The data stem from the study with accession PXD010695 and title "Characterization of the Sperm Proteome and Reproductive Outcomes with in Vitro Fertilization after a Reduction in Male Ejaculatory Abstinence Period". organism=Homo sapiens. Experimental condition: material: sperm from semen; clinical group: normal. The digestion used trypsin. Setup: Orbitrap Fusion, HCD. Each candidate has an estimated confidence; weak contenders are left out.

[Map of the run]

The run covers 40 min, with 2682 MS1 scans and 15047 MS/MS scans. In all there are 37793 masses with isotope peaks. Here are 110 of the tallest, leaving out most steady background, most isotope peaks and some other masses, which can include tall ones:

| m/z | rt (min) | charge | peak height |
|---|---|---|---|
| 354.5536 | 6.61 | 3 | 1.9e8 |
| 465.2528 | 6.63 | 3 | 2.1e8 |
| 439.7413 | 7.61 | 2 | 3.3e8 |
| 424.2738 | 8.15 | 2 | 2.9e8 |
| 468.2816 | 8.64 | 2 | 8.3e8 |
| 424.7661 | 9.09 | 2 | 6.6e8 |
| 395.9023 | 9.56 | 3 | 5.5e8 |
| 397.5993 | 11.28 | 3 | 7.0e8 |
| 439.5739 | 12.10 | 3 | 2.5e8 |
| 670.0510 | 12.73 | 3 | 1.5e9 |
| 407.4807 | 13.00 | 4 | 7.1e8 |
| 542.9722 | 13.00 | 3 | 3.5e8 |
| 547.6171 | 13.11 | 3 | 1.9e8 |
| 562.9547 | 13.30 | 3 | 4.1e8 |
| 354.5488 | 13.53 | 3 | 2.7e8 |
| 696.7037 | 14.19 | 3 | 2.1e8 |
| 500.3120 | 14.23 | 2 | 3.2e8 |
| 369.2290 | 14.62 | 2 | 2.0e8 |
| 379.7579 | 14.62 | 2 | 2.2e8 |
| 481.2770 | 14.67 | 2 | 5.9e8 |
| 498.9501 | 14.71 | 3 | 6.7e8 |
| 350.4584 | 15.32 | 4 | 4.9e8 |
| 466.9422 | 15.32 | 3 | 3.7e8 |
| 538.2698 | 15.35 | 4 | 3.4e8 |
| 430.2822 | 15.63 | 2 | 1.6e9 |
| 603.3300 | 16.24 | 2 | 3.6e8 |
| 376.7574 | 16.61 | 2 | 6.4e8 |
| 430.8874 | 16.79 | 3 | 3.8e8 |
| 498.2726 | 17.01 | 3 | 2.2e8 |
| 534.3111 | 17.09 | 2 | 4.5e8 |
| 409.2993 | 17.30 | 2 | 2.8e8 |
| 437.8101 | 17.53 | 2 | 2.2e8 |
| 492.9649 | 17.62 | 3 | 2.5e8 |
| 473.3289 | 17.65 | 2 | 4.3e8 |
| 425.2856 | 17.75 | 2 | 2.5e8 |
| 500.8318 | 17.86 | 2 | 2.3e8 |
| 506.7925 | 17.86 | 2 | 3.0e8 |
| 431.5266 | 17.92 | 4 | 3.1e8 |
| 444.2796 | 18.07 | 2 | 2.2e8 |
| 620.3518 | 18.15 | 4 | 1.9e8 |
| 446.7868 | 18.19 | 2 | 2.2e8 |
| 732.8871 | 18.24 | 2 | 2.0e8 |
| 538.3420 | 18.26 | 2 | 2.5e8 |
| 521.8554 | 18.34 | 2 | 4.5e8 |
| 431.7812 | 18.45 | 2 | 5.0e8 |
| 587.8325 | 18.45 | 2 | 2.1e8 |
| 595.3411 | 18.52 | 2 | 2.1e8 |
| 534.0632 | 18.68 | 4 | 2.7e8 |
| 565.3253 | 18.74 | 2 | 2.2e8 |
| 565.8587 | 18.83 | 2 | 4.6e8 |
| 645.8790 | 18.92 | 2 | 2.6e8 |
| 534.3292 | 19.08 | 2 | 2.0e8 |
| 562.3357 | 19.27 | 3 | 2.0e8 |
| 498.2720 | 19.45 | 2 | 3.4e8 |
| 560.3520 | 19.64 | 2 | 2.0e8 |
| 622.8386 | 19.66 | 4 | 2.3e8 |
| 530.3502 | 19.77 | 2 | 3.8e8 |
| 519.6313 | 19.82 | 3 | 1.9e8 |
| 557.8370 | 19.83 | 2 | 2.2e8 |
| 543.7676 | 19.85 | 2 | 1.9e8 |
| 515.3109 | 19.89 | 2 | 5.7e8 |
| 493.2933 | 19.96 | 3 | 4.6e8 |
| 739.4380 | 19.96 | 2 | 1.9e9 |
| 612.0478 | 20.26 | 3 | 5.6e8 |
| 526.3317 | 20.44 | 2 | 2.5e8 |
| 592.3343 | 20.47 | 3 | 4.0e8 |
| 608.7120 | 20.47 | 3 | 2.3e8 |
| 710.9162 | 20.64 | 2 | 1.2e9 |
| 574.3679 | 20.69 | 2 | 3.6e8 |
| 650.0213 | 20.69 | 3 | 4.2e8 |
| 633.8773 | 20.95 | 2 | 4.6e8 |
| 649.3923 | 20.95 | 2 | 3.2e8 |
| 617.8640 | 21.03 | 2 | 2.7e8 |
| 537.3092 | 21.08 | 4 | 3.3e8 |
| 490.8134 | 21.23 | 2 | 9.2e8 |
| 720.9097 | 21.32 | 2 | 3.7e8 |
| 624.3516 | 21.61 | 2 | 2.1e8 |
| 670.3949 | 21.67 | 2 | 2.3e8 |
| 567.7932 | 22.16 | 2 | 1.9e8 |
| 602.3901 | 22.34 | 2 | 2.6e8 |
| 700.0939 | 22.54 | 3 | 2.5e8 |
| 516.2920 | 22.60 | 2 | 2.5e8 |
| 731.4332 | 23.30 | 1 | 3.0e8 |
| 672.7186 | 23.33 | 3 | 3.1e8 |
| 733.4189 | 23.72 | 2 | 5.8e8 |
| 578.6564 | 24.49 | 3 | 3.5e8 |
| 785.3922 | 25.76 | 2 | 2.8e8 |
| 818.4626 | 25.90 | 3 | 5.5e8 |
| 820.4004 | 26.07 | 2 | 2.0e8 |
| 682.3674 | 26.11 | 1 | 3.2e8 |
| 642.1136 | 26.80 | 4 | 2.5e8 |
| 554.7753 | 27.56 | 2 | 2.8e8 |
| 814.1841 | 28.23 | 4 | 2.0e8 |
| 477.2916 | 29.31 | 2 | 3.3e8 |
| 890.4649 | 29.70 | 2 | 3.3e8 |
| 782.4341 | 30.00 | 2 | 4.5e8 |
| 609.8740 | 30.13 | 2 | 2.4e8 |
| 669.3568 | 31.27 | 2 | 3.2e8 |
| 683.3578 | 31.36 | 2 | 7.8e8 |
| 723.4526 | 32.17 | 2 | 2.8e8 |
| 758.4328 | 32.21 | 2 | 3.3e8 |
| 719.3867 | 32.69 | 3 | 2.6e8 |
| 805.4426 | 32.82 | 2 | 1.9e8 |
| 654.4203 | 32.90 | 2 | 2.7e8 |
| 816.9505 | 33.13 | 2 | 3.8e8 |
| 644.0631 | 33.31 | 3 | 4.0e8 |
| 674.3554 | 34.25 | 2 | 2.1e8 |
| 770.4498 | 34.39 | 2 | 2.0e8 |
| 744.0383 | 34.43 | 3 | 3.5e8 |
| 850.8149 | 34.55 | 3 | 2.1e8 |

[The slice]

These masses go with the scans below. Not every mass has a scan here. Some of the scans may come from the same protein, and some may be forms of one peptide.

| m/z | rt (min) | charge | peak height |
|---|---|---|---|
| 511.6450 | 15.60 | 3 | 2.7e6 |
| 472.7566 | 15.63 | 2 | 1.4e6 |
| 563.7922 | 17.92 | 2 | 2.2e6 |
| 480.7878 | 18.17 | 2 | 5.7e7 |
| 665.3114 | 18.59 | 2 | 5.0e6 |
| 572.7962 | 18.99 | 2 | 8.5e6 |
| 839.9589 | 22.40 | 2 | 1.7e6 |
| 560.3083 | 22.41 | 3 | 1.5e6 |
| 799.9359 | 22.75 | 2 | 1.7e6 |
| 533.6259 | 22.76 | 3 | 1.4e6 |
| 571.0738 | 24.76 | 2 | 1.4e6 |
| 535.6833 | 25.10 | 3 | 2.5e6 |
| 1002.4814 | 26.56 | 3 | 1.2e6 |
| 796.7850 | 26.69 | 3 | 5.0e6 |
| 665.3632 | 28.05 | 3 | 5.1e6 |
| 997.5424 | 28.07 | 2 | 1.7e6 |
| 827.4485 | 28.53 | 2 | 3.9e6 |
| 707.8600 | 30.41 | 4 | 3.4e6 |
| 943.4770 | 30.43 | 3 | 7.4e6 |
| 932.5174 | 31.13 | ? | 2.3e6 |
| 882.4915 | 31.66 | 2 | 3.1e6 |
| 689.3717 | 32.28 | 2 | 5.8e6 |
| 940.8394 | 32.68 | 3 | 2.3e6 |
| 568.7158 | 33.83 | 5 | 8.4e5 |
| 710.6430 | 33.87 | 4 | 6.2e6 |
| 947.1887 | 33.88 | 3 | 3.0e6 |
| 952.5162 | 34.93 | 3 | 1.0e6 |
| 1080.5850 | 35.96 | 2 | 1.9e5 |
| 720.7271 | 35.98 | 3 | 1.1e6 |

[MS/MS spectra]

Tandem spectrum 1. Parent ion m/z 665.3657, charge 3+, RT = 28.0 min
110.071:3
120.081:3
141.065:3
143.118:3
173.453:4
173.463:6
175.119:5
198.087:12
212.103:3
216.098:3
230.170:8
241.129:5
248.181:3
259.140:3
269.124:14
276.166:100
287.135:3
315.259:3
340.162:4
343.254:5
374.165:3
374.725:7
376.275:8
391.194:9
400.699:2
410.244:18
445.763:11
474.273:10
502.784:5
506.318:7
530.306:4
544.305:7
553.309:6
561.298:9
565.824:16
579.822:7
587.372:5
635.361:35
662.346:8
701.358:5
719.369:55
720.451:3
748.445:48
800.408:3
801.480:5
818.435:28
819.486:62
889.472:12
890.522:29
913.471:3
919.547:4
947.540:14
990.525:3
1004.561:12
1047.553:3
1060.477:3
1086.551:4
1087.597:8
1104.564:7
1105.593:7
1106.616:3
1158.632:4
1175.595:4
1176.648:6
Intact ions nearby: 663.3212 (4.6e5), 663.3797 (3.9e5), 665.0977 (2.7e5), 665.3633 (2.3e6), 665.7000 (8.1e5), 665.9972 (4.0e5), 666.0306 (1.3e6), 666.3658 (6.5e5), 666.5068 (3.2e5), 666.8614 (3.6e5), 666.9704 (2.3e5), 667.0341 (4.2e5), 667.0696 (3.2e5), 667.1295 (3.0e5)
First choice: [TMT6plex]-IYELAAGGTAVGTGLN[Deamidated]TR, probability 99%
Assigned peaks:
276.166  y2
819.486  b5
719.369  y7
748.445  b4
635.361  b3
890.522  b6
818.435  y8
947.540  b7
1004.561  b8
889.472  y9
198.087  int(GGT-H2O)
561.298  y5
391.194  y3
662.346  y6
1087.597  b9-H2O
230.170  tag ion
1104.564  y12
506.318  b2
1176.648  b10
175.119  y1
701.358  y7-H2O
343.254  b1
1158.632  b10-H2O
1086.551  y12-H2O
919.547  a7
1175.595  y13
216.098  int(GGT)
259.140  y2-NH3
374.165  y3-NH3
990.525  y10
287.135  int(AGGT)
720.451  a4
315.259  a1

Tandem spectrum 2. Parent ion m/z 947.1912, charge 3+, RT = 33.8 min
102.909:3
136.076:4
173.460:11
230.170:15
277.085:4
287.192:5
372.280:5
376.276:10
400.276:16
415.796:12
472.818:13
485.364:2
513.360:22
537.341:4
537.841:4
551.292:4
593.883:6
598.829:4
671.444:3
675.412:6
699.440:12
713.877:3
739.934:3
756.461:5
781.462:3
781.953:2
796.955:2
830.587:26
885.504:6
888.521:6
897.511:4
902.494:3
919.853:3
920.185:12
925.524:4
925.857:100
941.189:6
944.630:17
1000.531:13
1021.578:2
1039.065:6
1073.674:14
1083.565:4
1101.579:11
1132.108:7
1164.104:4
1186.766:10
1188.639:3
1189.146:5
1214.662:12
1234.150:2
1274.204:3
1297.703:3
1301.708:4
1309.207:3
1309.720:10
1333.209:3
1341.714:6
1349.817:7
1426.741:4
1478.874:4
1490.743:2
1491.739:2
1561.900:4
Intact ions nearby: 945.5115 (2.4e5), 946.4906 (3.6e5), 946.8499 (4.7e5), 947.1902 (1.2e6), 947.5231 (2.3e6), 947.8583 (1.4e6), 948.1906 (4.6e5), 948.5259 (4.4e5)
First choice: [TMT6plex]-GIIWGEDTLM[Oxidation]EYLENPK[TMT6plex]K[TMT6plex], probability 99%
Assigned peaks:
925.857  prec-CH4SO+++
830.587  y3
513.360  b3
944.630  y4
400.276  b2
230.170  tag ion
1073.674  y5
1000.531  b7
472.818  y4++
415.796  y3++
1214.662  b9
699.440  b4
1101.579  b8
376.276  y1
1186.766  y6
1132.108  y15-CH4SO++
1349.817  y7
675.412  y7++
941.189  prec-H2O+++
885.504  b6
593.883  y6++
372.280  a2
756.461  b5
287.192  b1
136.076  imm. Y
1164.104  y15++
537.841  y5++ 13C
277.085  int(M[Oxidation]E)
1083.565  b8-H2O
1478.874  y8
1561.900  y9-CH4SO
537.341  y5++
1426.741  b11-CH4SO
1297.703  b10-CH4SO
671.444  a4
739.934  y8++
1491.739  b11 13C
1490.743  b11
485.364  a3

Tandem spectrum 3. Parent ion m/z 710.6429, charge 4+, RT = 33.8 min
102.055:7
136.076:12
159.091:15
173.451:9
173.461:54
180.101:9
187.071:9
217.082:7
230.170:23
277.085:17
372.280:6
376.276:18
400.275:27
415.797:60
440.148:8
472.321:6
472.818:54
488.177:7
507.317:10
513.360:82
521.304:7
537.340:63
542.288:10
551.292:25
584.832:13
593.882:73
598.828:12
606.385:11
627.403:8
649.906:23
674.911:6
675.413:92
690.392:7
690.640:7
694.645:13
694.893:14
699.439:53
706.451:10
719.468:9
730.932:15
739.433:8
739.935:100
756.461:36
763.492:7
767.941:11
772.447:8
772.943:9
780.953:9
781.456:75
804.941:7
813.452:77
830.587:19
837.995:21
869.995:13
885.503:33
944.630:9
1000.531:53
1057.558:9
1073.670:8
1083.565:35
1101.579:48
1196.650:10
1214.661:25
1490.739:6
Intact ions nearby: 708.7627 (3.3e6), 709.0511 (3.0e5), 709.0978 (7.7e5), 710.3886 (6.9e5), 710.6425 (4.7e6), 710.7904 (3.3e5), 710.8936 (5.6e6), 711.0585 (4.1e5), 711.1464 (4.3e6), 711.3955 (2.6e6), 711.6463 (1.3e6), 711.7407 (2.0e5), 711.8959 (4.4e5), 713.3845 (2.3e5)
The same neutral mass as scan 2, in a different charge state and at about the same time. Shared peaks include scan 2's y3++, y4, y4++, y5, y5++, y6++, y7++ and y8++.
First choice: [TMT6plex]-GIIWGEDTLM[Oxidation]EYLENPK[TMT6plex]K[TMT6plex], probability 99%
Assigned peaks:
739.935  y8++
675.413  y7++
513.360  b3
813.452  y9++
781.456  y9-CH4SO++
593.882  y6++
537.340  y5++
415.797  y3++
472.818  y4++
1000.531  b7
699.439  b4
1101.579  b8
756.461  b5
1083.565  b8-H2O
885.503  b6
400.275  b2
1214.661  b9
230.170  tag ion
837.995  y10-CH4SO++
830.587  y3
376.276  y1
277.085  int(M[Oxidation]E)
730.932  y8-H2O++
159.091  imm. W
694.893  prec-CH4SO++++ 13C
869.995  y10++
694.645  prec-CH4SO++++
136.076  imm. Y
1196.650  b9-H2O
944.630  y4
187.071  int(GE)
440.148  int(M[Oxidation]EY)
1073.670  y5
217.082  int(DT)
102.055  imm. E
488.177  int(WGED)
804.941  y9-NH3++
1490.739  b11
372.280  a2

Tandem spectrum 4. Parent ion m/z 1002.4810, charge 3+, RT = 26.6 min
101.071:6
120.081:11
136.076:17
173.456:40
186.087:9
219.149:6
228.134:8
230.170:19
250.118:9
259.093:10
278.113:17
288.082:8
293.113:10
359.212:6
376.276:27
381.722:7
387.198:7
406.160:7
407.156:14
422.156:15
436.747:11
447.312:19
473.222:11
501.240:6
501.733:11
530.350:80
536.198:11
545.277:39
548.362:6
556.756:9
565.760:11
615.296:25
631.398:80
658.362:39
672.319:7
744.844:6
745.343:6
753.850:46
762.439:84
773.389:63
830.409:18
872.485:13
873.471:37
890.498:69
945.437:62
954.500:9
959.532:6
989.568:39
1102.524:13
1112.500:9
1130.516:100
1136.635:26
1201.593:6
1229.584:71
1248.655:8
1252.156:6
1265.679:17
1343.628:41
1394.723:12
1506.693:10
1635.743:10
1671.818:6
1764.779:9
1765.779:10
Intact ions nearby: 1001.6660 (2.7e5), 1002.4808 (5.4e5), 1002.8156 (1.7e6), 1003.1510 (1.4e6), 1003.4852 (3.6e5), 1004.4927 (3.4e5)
First choice: no confident match

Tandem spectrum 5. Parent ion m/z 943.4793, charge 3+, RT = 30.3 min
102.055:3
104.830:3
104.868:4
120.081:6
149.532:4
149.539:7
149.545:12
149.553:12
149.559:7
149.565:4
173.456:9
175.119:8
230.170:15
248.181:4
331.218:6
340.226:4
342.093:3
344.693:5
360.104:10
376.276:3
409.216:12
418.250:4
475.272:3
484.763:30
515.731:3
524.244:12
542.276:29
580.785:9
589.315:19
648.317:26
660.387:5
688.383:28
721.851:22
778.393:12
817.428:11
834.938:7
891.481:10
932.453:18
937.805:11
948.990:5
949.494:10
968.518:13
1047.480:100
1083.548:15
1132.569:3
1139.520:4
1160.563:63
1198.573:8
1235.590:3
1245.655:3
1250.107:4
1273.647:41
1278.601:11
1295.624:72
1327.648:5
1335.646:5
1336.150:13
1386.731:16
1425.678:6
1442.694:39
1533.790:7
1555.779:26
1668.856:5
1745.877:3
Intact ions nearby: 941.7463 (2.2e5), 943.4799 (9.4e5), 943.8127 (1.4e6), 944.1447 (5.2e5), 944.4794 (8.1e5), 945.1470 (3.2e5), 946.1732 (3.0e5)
First choice: [TMT6plex]-TSGNVEDDLIIFPDDC[Carbamidomethyl]EFK[TMT6plex]R, probability 99%
Assigned peaks:
1047.480  b8
1295.624  y8
1160.563  b9
1273.647  b10
1442.694  y9
484.763  y5++
542.276  y6++
688.383  b5
1555.779  y10
648.317  y8++
721.851  y9++
589.315  b4
932.453  b7
1386.731  b11
230.170  tag ion
1083.548  y6
968.518  y5
778.393  y10++
1278.601  y8-NH3
817.428  b6
937.805  prec-NH3+++
360.104  int(EDD)
891.481  y12++
949.494  y13++ 13C
175.119  y1
1198.573  y7
834.938  y11++
1533.790  b12
331.218  b1
1425.678  y9-NH3
120.081  imm. F
1327.648  b19++
1668.856  y11
660.387  a5
948.990  y13++
418.250  b2
340.226  y3++
1132.569  a9
1745.877  b14
475.272  b3
342.093  int(EDD-H2O)
102.055  imm. E
1245.655  a10

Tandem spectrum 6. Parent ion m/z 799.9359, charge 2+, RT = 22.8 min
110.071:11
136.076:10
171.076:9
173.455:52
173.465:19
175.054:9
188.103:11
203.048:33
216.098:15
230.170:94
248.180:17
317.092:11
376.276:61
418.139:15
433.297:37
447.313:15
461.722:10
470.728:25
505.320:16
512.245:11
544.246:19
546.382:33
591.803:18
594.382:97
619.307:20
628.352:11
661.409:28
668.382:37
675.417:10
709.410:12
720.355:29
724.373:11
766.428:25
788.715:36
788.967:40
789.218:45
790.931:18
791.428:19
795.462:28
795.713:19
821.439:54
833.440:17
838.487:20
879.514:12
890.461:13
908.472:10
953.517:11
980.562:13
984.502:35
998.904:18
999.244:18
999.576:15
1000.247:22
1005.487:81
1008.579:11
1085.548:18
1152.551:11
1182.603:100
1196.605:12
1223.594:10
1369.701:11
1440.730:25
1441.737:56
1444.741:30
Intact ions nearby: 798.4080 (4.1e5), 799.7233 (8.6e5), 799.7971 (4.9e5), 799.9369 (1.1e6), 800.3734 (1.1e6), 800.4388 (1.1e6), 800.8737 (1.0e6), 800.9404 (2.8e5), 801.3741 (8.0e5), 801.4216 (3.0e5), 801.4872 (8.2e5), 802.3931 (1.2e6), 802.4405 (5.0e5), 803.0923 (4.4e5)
First choice: [TMT6plex]-GC[Carbamidomethyl]TATLGN[Deamidated]FAK[TMT6plex], probability 99%
Assigned peaks:
594.382  y3
230.170  tag ion
1005.487  b8
376.276  y1
720.355  b5
766.428  y5
619.307  b4
791.428  prec-NH3++
790.931  prec-H2O++
833.440  b6
447.313  y2
980.562  y7
890.461  b7
879.514  y6
709.410  y4
1152.551  b9
1223.594  b10

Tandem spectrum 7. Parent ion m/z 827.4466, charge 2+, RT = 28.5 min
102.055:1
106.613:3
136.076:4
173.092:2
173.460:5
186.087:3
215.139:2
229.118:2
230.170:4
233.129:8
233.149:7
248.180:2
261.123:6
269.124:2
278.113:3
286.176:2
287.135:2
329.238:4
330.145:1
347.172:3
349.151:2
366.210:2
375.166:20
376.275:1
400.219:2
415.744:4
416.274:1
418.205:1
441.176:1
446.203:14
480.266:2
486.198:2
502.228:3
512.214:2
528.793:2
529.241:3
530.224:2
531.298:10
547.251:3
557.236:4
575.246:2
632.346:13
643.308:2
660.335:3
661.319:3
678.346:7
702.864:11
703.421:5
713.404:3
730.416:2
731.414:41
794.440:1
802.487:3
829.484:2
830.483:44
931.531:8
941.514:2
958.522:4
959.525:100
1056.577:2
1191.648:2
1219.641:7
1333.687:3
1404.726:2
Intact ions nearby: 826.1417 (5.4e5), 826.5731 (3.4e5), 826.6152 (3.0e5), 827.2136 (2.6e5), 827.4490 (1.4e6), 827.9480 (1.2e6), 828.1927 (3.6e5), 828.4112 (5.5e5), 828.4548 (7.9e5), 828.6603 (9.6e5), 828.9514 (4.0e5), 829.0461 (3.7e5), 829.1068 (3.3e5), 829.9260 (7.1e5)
First choice: unassigned

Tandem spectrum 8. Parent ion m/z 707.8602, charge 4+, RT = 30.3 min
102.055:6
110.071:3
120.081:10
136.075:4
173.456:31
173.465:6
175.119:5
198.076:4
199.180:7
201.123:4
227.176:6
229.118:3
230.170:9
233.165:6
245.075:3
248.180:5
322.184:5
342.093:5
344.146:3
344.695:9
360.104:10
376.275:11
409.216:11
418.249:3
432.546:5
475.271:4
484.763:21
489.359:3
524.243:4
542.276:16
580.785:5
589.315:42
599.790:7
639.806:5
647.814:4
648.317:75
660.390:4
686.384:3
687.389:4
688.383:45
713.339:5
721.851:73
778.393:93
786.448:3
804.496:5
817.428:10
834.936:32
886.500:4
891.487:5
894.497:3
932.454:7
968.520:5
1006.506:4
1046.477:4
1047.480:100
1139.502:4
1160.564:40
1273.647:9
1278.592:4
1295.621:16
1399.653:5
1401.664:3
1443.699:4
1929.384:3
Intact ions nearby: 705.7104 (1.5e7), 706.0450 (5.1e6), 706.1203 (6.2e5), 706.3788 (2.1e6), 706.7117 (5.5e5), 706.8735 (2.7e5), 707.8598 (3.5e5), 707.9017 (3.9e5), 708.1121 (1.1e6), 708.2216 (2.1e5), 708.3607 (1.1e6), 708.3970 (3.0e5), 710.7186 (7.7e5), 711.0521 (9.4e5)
The same neutral mass as scan 5, at another charge and at about the same time. Shared peaks include scan 5's y5, y5++, y6++, y8, y8++, y9++, y10++ and y11++.
First choice: [TMT6plex]-TSGNVEDDLIIFPDDC[Carbamidomethyl]EFK[TMT6plex]R, probability 99%
Assigned peaks:
1047.480  b8
778.393  y10++
648.317  y8++
721.851  y9++
688.383  b5
589.315  b4
1160.564  b9
834.936  y11++
484.763  y5++
1295.621  y8
542.276  y6++
817.428  b6
120.081  imm. F
360.104  int(EDD)
1273.647  b10
230.170  tag ion
932.454  b7
599.790  y7++
199.180  int(LI-CO)
102.055  imm. E
227.176  int(LI)
713.339  y9-NH3++
968.520  y5
639.806  y8-NH3++
342.093  int(EDD-H2O)
175.119  y1
432.546  y8+++
660.390  a5
201.123  int(VE-CO)
1006.506  y14++
475.271  b3
1278.592  y8-NH3
418.249  b2
229.118  int(VE)
344.146  int(VED)
245.075  int(ED)

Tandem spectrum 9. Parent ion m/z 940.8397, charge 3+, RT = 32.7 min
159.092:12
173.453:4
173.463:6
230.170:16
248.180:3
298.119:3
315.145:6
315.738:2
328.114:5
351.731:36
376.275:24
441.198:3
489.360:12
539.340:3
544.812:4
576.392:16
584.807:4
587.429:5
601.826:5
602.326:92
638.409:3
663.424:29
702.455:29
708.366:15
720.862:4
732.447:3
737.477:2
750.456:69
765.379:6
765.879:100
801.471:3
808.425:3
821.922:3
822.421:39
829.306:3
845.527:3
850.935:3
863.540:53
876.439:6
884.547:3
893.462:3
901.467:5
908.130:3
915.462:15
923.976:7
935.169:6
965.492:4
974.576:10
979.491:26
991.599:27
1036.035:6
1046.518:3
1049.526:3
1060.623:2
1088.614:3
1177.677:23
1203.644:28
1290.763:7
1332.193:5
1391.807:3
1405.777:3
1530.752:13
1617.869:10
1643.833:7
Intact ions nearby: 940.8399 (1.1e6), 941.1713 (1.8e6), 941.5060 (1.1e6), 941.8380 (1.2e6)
First choice: [TMT6plex]-K[TMT6plex]DPTGMDPDDIWQLSSSLK[TMT6plex], probability 99%
Assigned peaks:
765.879  b10++
602.326  b7++
750.456  y5
863.540  y6
822.421  b11++
351.731  b2++
663.424  y4
702.455  b2
1203.644  b7
991.599  y7
979.491  b13++
376.275  y1
1177.677  y8
230.170  tag ion
576.392  y3
708.366  b9++
915.462  b12++
1530.752  b10
489.360  y2
159.092  imm. W
1617.869  y12
974.576  y7-NH3
1643.833  b11
1290.763  y9
935.169  prec-NH3+++
315.145  int(WQ)
1036.035  b14++
328.114  int(DPD)
587.429  b1
544.812  b6++
1088.614  b6
441.198  int(PDDI)
1405.777  y10
732.447  y5-H2O
845.527  y6-H2O
1060.623  a6

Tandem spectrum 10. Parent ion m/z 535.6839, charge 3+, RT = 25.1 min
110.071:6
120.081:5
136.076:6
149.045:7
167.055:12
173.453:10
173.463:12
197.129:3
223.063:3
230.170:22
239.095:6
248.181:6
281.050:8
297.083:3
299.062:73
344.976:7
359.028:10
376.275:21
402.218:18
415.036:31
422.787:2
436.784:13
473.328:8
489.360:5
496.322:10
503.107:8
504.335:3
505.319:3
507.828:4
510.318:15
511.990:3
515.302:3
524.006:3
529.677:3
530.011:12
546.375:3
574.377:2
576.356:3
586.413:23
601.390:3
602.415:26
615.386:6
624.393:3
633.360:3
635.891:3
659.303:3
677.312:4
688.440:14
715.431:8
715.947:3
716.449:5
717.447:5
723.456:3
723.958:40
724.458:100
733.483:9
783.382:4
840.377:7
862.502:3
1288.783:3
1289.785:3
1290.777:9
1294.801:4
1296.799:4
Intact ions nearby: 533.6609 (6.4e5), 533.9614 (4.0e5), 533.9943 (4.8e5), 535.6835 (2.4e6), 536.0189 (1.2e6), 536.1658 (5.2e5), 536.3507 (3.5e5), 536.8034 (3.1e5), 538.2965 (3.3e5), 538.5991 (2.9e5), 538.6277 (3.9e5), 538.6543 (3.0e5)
First choice: [TMT6plex]-GDLK[TMT6plex]FPLK[TMT6plex], probability 99%
Assigned peaks:
602.415  y6++
586.413  y3
230.170  tag ion
376.275  y1
402.218  b2
510.318  b5++
436.784  b4++
530.011  prec-NH3+++
733.483  y4
615.386  b7++
120.081  imm. F
489.360  y2
716.449  y4-NH3
515.302  b3
529.677  prec-H2O+++

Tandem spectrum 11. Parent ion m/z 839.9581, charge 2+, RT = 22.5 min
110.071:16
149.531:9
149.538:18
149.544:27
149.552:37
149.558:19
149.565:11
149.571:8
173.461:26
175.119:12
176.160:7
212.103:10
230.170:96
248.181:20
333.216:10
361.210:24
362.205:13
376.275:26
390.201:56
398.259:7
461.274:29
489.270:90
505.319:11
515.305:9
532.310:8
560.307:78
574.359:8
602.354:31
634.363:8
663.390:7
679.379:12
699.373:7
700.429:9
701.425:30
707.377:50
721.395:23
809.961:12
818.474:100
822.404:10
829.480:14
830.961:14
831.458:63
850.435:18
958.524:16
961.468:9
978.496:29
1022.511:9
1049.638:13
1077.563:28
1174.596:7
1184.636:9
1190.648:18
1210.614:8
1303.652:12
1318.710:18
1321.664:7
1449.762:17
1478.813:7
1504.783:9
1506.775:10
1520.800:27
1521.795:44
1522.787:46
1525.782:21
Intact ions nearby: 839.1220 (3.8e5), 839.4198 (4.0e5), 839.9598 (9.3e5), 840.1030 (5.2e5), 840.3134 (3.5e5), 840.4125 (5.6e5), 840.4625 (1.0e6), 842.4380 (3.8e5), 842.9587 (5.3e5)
First choice: [TMT6plex]-MQLVQESEEK[TMT6plex], probability 99%
Assigned peaks:
230.170  tag ion
489.270  b2
602.354  b3
701.425  b4
978.496  y6
461.274  a2
1077.563  y7
376.275  y1
361.210  b1
721.395  y4
850.435  y5
1318.710  y9
1190.648  y8
958.524  b6
830.961  prec-H2O++
829.480  b5
1303.652  b9
505.319  y2
333.216  a1
961.468  y6-NH3
574.359  a3
634.363  y3
1174.596  b8

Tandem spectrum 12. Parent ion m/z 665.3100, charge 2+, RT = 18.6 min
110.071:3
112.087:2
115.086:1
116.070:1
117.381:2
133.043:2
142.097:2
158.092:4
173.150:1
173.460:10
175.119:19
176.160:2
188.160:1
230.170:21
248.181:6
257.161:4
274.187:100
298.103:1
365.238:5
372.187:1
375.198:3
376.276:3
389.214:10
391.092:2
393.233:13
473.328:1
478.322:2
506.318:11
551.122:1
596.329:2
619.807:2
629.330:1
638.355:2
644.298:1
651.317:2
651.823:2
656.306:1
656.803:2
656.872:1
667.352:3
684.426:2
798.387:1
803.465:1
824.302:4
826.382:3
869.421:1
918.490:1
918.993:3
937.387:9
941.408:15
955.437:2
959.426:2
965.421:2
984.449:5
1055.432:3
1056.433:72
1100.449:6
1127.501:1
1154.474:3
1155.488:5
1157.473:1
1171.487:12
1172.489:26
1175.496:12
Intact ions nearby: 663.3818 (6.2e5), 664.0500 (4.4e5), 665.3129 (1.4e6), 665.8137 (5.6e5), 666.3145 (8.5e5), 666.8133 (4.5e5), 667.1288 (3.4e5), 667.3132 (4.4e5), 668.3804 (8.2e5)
First choice: [TMT6plex]-YLC[Carbamidomethyl]C[Carbamidomethyl]DDVR, probability 99%
Assigned peaks:
274.187  y2
1056.433  b6
230.170  tag ion
175.119  y1
941.408  b5
393.233  b1
506.318  b2
389.214  y3
937.387  y7
365.238  a1
824.302  y6
257.161  y2-NH3
158.092  y1-NH3
826.382  b4
656.803  prec-NH3++
391.092  int(C[Carbamidomethyl]DD)
133.043  imm. C(cam)
112.087  imm. R-NH3
478.322  a2
638.355  a3
798.387  a4
551.122  int(C[Carbamidomethyl]C[Carbamidomethyl]DD)
656.306  prec-H2O++
372.187  y3-NH3

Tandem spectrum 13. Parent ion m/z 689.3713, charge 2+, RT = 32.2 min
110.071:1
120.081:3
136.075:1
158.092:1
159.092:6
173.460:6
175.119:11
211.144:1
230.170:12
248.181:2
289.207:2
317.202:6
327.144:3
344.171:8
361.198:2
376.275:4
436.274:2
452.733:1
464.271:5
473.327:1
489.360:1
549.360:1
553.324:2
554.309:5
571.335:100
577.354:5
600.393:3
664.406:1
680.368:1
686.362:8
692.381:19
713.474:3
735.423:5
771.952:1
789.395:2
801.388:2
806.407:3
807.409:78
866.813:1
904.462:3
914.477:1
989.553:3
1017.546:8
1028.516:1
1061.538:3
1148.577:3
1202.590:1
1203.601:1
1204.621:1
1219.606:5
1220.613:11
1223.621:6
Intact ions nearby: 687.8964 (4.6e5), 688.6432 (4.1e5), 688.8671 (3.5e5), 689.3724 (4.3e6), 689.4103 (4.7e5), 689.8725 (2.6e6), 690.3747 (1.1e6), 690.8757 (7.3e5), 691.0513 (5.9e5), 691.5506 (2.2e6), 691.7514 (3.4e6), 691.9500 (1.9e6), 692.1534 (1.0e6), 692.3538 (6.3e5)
First choice: [TMT6plex]-SFLDDPIWR, probability 99%
Assigned peaks:
571.335  y4
807.409  b5
692.381  b4
230.170  tag ion
175.119  y1
686.362  y5
1017.546  b7
344.171  y2-NH3
317.202  b1
159.092  imm. W
464.271  b2
554.309  y4-NH3
577.354  b3
904.462  b6
989.553  a7
120.081  imm. F
1061.538  y8
361.198  y2
789.395  b5-H2O
436.274  a2
801.388  y6
289.207  a1
553.324  y4-H2O
549.360  a3
914.477  y7
211.144  int(PI)
680.368  prec-H2O++
158.092  y1-NH3

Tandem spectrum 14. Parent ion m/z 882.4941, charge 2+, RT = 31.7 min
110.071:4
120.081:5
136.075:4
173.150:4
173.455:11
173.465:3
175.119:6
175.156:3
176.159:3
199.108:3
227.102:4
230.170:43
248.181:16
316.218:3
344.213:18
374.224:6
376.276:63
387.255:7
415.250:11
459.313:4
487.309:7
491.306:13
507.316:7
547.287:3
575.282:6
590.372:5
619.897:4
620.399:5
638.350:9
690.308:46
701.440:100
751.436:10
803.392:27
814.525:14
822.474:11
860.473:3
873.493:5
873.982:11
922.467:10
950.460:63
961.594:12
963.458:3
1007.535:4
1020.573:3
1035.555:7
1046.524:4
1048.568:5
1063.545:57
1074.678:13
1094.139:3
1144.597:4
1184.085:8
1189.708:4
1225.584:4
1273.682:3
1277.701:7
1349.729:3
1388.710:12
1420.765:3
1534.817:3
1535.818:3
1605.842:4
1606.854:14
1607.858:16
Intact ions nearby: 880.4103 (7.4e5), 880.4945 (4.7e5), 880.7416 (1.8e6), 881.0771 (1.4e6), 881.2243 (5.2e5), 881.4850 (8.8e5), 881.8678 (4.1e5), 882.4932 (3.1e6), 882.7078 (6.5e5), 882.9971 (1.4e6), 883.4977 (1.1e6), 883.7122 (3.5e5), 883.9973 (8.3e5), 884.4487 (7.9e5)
First choice: [TMT6plex]-NAC[Carbamidomethyl]DLFIPLDK[TMT6plex], probability 99%
Assigned peaks:
701.440  y4
376.276  y1
950.460  b6
1063.545  b7
690.308  b4
230.170  tag ion
803.392  b5
344.213  b1
814.525  y5
1074.678  y7
491.306  y2
1388.710  b10
961.594  y6
873.982  prec-NH3++
415.250  b2
922.467  a6
1035.555  a7
387.255  a2
575.282  b3
120.081  imm. F
873.493  prec-H2O++
1189.708  y8
1046.524  b7-NH3
1273.682  b9
547.287  a3
316.218  a1
1349.729  y9
1420.765  y10

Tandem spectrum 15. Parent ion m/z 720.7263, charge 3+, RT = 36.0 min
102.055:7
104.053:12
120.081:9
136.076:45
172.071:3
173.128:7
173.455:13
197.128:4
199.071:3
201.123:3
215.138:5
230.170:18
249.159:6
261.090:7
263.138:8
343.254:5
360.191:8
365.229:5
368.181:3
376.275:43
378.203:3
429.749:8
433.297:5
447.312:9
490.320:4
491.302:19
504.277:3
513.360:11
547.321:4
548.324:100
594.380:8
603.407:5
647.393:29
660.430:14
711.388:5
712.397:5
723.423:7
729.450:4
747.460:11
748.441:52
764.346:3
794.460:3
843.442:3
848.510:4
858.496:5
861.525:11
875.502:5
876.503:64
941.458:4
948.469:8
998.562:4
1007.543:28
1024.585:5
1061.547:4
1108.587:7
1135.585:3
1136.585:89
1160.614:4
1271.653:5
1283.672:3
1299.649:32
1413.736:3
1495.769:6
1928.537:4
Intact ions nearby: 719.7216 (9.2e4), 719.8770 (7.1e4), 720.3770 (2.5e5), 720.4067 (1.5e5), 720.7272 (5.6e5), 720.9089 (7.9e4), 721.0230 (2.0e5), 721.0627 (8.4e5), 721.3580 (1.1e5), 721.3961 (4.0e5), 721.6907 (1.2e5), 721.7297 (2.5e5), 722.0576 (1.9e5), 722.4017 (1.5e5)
First choice: [TMT6plex]-IGLFSEMEYITVGDK[TMT6plex], probability 99%
Assigned peaks:
548.324  y3
1136.585  b8
876.503  b6
748.441  y5
136.076  imm. Y
376.275  y1
1299.649  b9
647.393  y4
1007.543  b7
491.302  y2
230.170  tag ion
660.430  b4
104.053  imm. M
861.525  y6
747.460  b5
513.360  b3
120.081  imm. F
360.191  int(YIT-H2O)
261.090  int(EM)
102.055  imm. E
173.128  int(TV-CO)
1108.587  a8
1495.769  b11-H2O
858.496  b6-H2O
1024.585  y7
343.254  b1
215.138  int(IT)
1271.653  a9
729.450  b5-H2O
848.510  a6
197.128  int(IT-H2O)
201.123  int(TV)
378.203  int(YIT)

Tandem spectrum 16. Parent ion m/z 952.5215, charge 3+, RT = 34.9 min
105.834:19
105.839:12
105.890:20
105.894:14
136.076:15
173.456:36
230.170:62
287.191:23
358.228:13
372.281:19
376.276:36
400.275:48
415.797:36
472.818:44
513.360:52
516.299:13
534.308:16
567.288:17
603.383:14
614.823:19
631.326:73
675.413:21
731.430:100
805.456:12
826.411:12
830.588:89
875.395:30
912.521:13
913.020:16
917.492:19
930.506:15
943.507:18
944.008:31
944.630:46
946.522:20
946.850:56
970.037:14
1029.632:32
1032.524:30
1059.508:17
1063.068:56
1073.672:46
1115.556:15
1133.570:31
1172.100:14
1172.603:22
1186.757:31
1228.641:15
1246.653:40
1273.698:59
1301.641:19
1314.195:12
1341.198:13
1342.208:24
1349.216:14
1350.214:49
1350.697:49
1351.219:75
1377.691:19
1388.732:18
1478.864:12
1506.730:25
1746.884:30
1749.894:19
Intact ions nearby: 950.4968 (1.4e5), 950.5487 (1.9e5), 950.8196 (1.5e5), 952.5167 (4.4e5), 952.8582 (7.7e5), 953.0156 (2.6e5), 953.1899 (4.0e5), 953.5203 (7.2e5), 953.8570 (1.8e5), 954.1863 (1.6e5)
Compared with scan 2, the neutral mass is about 15.99 Da heavier. The peaks in common include that scan's y3, y3++, y4, y4++, y5, y6, y7++ and y8. Shifted by that mass, divided by the ion's charge: scan 2's b11 to 1506.730, y15++ to 1172.100.
First choice: [TMT6plex]-GIIW[Dioxidation]GEDTLMEYLENPK[TMT6plex]K[TMT6plex], probability 90%
Assigned peaks:
731.430  b4
830.588  y3
230.170  tag ion
1063.068  y14++
946.850  prec-NH3+++
513.360  b3
400.275  b2
1073.672  y5
944.630  y4
472.818  y4++
1246.653  b9
415.797  y3++
376.276  y1
1186.757  y6
1133.570  b8
1032.524  b7
1506.730  b11
287.191  b1
1172.603  y15++ 13C
675.413  y7++
946.522  prec-H2O+++
917.492  b6
372.281  a2
1377.691  b10
913.020  y11++ 13C
1228.641  y16++
136.076  imm. Y
1115.556  b8-H2O
1172.100  y15++
970.037  y12++
912.521  y11++
1478.864  y8
805.456  y9++

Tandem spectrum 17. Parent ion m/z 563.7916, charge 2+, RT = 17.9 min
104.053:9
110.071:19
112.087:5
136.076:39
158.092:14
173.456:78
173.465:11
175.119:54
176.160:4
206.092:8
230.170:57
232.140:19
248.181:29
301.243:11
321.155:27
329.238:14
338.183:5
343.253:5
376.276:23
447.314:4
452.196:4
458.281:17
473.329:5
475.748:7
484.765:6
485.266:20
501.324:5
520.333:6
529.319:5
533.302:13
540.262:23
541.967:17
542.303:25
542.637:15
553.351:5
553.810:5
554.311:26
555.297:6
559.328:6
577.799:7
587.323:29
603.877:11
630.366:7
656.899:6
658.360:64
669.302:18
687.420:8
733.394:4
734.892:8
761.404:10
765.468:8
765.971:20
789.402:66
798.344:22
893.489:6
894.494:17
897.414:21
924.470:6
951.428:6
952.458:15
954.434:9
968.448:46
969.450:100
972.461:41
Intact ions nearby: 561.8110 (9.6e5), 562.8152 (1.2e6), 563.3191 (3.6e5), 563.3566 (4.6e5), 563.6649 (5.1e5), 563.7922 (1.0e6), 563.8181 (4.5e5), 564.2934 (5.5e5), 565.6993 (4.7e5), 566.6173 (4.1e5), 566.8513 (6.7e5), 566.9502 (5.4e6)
First choice: [TMT6plex]-VEEAMYR, probability 99%
Assigned peaks:
789.402  b5
658.360  b4
230.170  tag ion
175.119  y1
136.076  imm. Y
587.323  b3
321.155  y2-NH3
540.262  y4
798.344  y6
669.302  y5
458.281  b2
952.458  b6
158.092  y1-NH3
329.238  b1
301.243  a1
761.404  a5
104.053  imm. M
630.366  a4
559.328  a3
924.470  a6
112.087  imm. R-NH3
338.183  y2
452.196  y3-NH3

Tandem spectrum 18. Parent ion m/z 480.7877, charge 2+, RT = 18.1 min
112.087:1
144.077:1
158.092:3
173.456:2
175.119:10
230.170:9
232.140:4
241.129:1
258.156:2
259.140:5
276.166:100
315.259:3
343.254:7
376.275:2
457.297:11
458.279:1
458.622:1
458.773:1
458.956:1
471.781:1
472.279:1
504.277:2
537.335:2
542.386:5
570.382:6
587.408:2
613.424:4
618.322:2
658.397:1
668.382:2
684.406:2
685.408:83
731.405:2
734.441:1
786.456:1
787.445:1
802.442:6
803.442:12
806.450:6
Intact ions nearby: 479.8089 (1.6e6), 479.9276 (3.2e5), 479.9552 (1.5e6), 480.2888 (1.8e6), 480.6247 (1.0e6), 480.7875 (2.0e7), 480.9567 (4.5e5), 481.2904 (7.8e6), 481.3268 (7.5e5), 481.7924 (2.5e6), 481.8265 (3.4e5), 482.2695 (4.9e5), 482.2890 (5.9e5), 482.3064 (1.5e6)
First choice: [TMT6plex]-LGGLDTR, probability 55%
Assigned peaks:
276.166  y2
685.408  b5
457.297  b3
175.119  y1
230.170  tag ion
343.254  b1
570.382  b4
259.140  y2-NH3
542.386  a4
315.259  a1
158.092  y1-NH3
618.322  y6
504.277  y4
258.156  y2-H2O
786.456  b6
112.087  imm. R-NH3
472.279  prec-NH3++
471.781  prec-H2O++

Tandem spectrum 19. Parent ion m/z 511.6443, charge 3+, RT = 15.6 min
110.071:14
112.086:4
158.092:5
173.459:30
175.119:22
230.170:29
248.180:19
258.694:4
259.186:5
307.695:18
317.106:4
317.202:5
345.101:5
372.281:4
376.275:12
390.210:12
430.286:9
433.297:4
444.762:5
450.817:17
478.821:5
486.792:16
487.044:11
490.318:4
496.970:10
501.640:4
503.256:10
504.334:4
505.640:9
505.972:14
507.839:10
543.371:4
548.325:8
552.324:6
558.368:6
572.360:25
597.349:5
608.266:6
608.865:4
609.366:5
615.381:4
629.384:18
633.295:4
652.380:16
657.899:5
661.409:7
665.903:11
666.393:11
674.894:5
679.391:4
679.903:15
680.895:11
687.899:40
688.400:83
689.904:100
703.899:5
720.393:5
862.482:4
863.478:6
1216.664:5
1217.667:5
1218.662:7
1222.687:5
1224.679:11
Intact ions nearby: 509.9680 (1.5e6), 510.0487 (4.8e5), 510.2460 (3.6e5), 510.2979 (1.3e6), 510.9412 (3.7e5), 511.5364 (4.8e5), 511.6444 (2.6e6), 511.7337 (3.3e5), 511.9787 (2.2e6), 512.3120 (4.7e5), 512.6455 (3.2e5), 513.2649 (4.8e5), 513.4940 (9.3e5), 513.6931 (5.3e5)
First choice: [TMT6plex]-SLLK[TMT6plex]NENTR, probability 99%
Assigned peaks:
230.170  tag ion
572.360  b6++
175.119  y1
629.384  b7++
450.817  b4++
679.903  b8++
505.972  prec-NH3+++
390.210  y3
507.839  b5++
505.640  prec-H2O+++
430.286  b2
552.324  y7++
317.202  b1
609.366  y8++ 13C
158.092  y1-NH3
633.295  y5
112.086  imm. R-NH3
608.865  y8++
543.371  b3

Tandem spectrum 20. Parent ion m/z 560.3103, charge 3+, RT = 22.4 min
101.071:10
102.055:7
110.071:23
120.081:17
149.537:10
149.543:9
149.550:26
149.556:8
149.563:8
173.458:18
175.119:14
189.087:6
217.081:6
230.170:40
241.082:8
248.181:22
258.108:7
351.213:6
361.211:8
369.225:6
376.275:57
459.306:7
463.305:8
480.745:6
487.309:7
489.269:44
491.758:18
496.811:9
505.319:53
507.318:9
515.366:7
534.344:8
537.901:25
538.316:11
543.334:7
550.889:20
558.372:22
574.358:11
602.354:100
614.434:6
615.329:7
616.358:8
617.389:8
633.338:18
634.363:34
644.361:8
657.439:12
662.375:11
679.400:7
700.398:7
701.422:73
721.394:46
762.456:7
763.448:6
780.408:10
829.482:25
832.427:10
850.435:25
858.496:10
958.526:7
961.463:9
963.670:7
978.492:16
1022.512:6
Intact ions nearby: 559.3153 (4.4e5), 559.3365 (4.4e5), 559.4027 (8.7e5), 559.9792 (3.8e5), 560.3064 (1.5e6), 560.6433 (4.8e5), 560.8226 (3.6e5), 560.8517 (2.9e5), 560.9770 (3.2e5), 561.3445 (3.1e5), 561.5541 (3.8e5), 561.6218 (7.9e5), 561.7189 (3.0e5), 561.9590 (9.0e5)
Same neutral mass as scan 11, at another charge and at about the same time. The peaks in common include scan 11's b5, b6, y1, y2, y3, y4, y5 and y6.
First choice: [TMT6plex]-MQLVQESEEK[TMT6plex], probability 99%
Assigned peaks:
602.354  b3
701.422  b4
376.275  y1
505.319  y2
721.394  y4
489.269  b2
230.170  tag ion
634.363  y3
829.482  b5
850.435  y5
978.492  y6
574.358  a3
101.071  imm. Q
832.427  y5-H2O
961.463  y6-NH3
361.211  b1
958.526  b6
487.309  y2-H2O
258.108  int(QE)
102.055  imm. E
480.745  y6-H2O++
189.087  int(ES-CO)
217.081  int(ES)

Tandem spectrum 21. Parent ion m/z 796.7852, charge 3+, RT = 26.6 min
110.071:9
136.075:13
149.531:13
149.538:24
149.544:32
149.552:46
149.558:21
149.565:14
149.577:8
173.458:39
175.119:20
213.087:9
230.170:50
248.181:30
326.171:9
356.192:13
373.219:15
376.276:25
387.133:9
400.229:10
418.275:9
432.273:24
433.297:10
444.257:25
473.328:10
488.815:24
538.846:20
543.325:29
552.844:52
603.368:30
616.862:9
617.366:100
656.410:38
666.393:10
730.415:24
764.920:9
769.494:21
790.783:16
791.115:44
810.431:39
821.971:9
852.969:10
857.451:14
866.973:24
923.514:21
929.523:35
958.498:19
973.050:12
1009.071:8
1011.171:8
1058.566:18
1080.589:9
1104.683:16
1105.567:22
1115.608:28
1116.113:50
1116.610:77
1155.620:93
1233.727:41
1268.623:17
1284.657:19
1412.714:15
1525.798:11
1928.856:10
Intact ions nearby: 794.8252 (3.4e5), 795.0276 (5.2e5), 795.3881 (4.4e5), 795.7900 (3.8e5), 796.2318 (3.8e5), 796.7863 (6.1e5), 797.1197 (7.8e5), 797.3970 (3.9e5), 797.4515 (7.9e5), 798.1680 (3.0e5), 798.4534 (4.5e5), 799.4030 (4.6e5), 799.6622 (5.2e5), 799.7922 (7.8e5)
First choice: [TMT6plex]-FK[TMT6plex]ELQEPEC[Carbamidomethyl]IIVAPTR, probability 99%
Assigned peaks:
617.366  b6++
1155.620  y10
552.844  b5++
230.170  tag ion
791.115  prec-NH3+++
1233.727  b6
810.431  b9++
656.410  y6
929.523  y8
543.325  y5
444.257  y4
730.415  b8++
866.973  b10++
488.815  b4++
432.273  b3++
923.514  b11++
769.494  y7
175.119  y1
1284.657  y11
1058.566  y9
790.783  prec-H2O+++
1104.683  b5
373.219  y3
1412.714  y12
356.192  y3-NH3
973.050  b12++
1525.798  y13
387.133  int(PEC[Carbamidomethyl])

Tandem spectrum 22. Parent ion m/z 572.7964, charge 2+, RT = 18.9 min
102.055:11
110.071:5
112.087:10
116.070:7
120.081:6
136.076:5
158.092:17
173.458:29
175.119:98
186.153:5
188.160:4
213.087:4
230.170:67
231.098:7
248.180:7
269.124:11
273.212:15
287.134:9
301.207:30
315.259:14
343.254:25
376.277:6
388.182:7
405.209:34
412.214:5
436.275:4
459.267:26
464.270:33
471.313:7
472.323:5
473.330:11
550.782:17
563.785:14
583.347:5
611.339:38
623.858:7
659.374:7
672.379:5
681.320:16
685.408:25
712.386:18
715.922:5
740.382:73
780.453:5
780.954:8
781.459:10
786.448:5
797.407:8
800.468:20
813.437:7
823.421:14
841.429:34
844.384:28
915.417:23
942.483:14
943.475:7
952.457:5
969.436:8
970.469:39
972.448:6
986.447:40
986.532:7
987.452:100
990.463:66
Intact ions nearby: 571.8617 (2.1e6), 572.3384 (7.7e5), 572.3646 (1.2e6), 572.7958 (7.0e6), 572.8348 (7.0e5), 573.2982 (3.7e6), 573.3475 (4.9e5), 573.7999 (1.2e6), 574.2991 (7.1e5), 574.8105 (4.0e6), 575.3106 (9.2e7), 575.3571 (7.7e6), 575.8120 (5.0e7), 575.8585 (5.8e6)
First choice: [TMT6plex]-AYFETER, probability 99%
Assigned peaks:
175.119  y1
740.382  b4
230.170  tag ion
970.469  b6
611.339  b3
405.209  y3
841.429  b5
464.270  b2
301.207  b1
844.384  y6
712.386  a4
158.092  y1-NH3
681.320  y5
273.212  a1
942.483  a6
563.785  prec-H2O++
823.421  b5-H2O
102.055  imm. E
112.087  imm. R-NH3
287.134  y2-NH3
231.098  int(ET)
388.182  y3-NH3
813.437  a5
120.081  imm. F
583.347  a3
136.076  imm. Y
952.457  b6-H2O
213.087  int(ET-H2O)
436.275  a2

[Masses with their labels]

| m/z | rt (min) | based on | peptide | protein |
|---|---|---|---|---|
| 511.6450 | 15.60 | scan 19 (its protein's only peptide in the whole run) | [TMT6plex]-SLLK[TMT6plex]NENTR | STAT5A (or a close relative) (rests on one peptide) |
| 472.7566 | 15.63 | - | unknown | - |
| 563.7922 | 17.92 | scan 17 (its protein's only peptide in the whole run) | [TMT6plex]-VEEAMYR | QTRT1 (rests on one peptide) |
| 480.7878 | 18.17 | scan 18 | [TMT6plex]-LGGLDTR (uncertain) | - |
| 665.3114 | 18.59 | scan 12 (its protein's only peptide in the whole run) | [TMT6plex]-YLC[Carbamidomethyl]C[Carbamidomethyl]DDVR | RAPH1 (rests on one peptide) |
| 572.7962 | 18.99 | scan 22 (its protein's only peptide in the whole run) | [TMT6plex]-AYFETER | GSPT2 (rests on one peptide) |
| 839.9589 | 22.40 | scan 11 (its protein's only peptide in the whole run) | [TMT6plex]-MQLVQESEEK[TMT6plex] | PIGBOS1 (rests on one peptide) |
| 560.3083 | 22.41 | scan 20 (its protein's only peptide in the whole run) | [TMT6plex]-MQLVQESEEK[TMT6plex] | PIGBOS1 (rests on one peptide) |
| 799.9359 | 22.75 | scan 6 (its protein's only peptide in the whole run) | [TMT6plex]-GC[Carbamidomethyl]TATLGN[Deamidated]FAK[TMT6plex] | RPS2 (rests on one peptide) |
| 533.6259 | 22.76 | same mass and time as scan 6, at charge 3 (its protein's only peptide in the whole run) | [TMT6plex]-GC[Carbamidomethyl]TATLGN[Deamidated]FAK[TMT6plex] | RPS2 (rests on one peptide) |
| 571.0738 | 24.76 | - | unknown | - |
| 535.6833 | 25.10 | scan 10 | [TMT6plex]-GDLK[TMT6plex]FPLK[TMT6plex] | NBAS |
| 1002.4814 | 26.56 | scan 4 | unknown | - |
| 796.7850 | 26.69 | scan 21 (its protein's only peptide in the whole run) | [TMT6plex]-FK[TMT6plex]ELQEPEC[Carbamidomethyl]IIVAPTR | DDX4 (rests on one peptide) |
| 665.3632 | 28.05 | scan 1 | [TMT6plex]-IYELAAGGTAVGTGLN[Deamidated]TR | FH |
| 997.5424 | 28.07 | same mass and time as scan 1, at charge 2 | [TMT6plex]-IYELAAGGTAVGTGLN[Deamidated]TR | FH |
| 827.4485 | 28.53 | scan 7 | unknown | - |
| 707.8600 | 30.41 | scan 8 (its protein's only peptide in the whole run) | [TMT6plex]-TSGNVEDDLIIFPDDC[Carbamidomethyl]EFK[TMT6plex]R | ADRM1 (rests on one peptide) |
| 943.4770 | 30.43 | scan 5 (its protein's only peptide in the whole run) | [TMT6plex]-TSGNVEDDLIIFPDDC[Carbamidomethyl]EFK[TMT6plex]R | ADRM1 (rests on one peptide) |
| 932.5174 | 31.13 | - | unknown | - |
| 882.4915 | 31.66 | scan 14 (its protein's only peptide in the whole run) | [TMT6plex]-NAC[Carbamidomethyl]DLFIPLDK[TMT6plex] | PEX11B (rests on one peptide) |
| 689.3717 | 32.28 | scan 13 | [TMT6plex]-SFLDDPIWR | CYFIP1 |
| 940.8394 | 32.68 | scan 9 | [TMT6plex]-K[TMT6plex]DPTGMDPDDIWQLSSSLK[TMT6plex] | SPCS2 |
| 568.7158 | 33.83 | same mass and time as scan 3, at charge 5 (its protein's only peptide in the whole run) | [TMT6plex]-GIIWGEDTLM[Oxidation]EYLENPK[TMT6plex]K[TMT6plex] | CYCS (rests on one peptide) |
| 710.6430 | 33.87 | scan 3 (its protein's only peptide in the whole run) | [TMT6plex]-GIIWGEDTLM[Oxidation]EYLENPK[TMT6plex]K[TMT6plex] | CYCS (rests on one peptide) |
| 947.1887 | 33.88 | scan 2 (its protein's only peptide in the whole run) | [TMT6plex]-GIIWGEDTLM[Oxidation]EYLENPK[TMT6plex]K[TMT6plex] | CYCS (rests on one peptide) |
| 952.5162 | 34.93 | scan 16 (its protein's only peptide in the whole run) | [TMT6plex]-GIIW[Dioxidation]GEDTLMEYLENPK[TMT6plex]K[TMT6plex] | CYCS (rests on one peptide) |
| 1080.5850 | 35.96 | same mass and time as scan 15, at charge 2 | [TMT6plex]-IGLFSEMEYITVGDK[TMT6plex] | CFAP96 |
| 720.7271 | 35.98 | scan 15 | [TMT6plex]-IGLFSEMEYITVGDK[TMT6plex] | CFAP96 |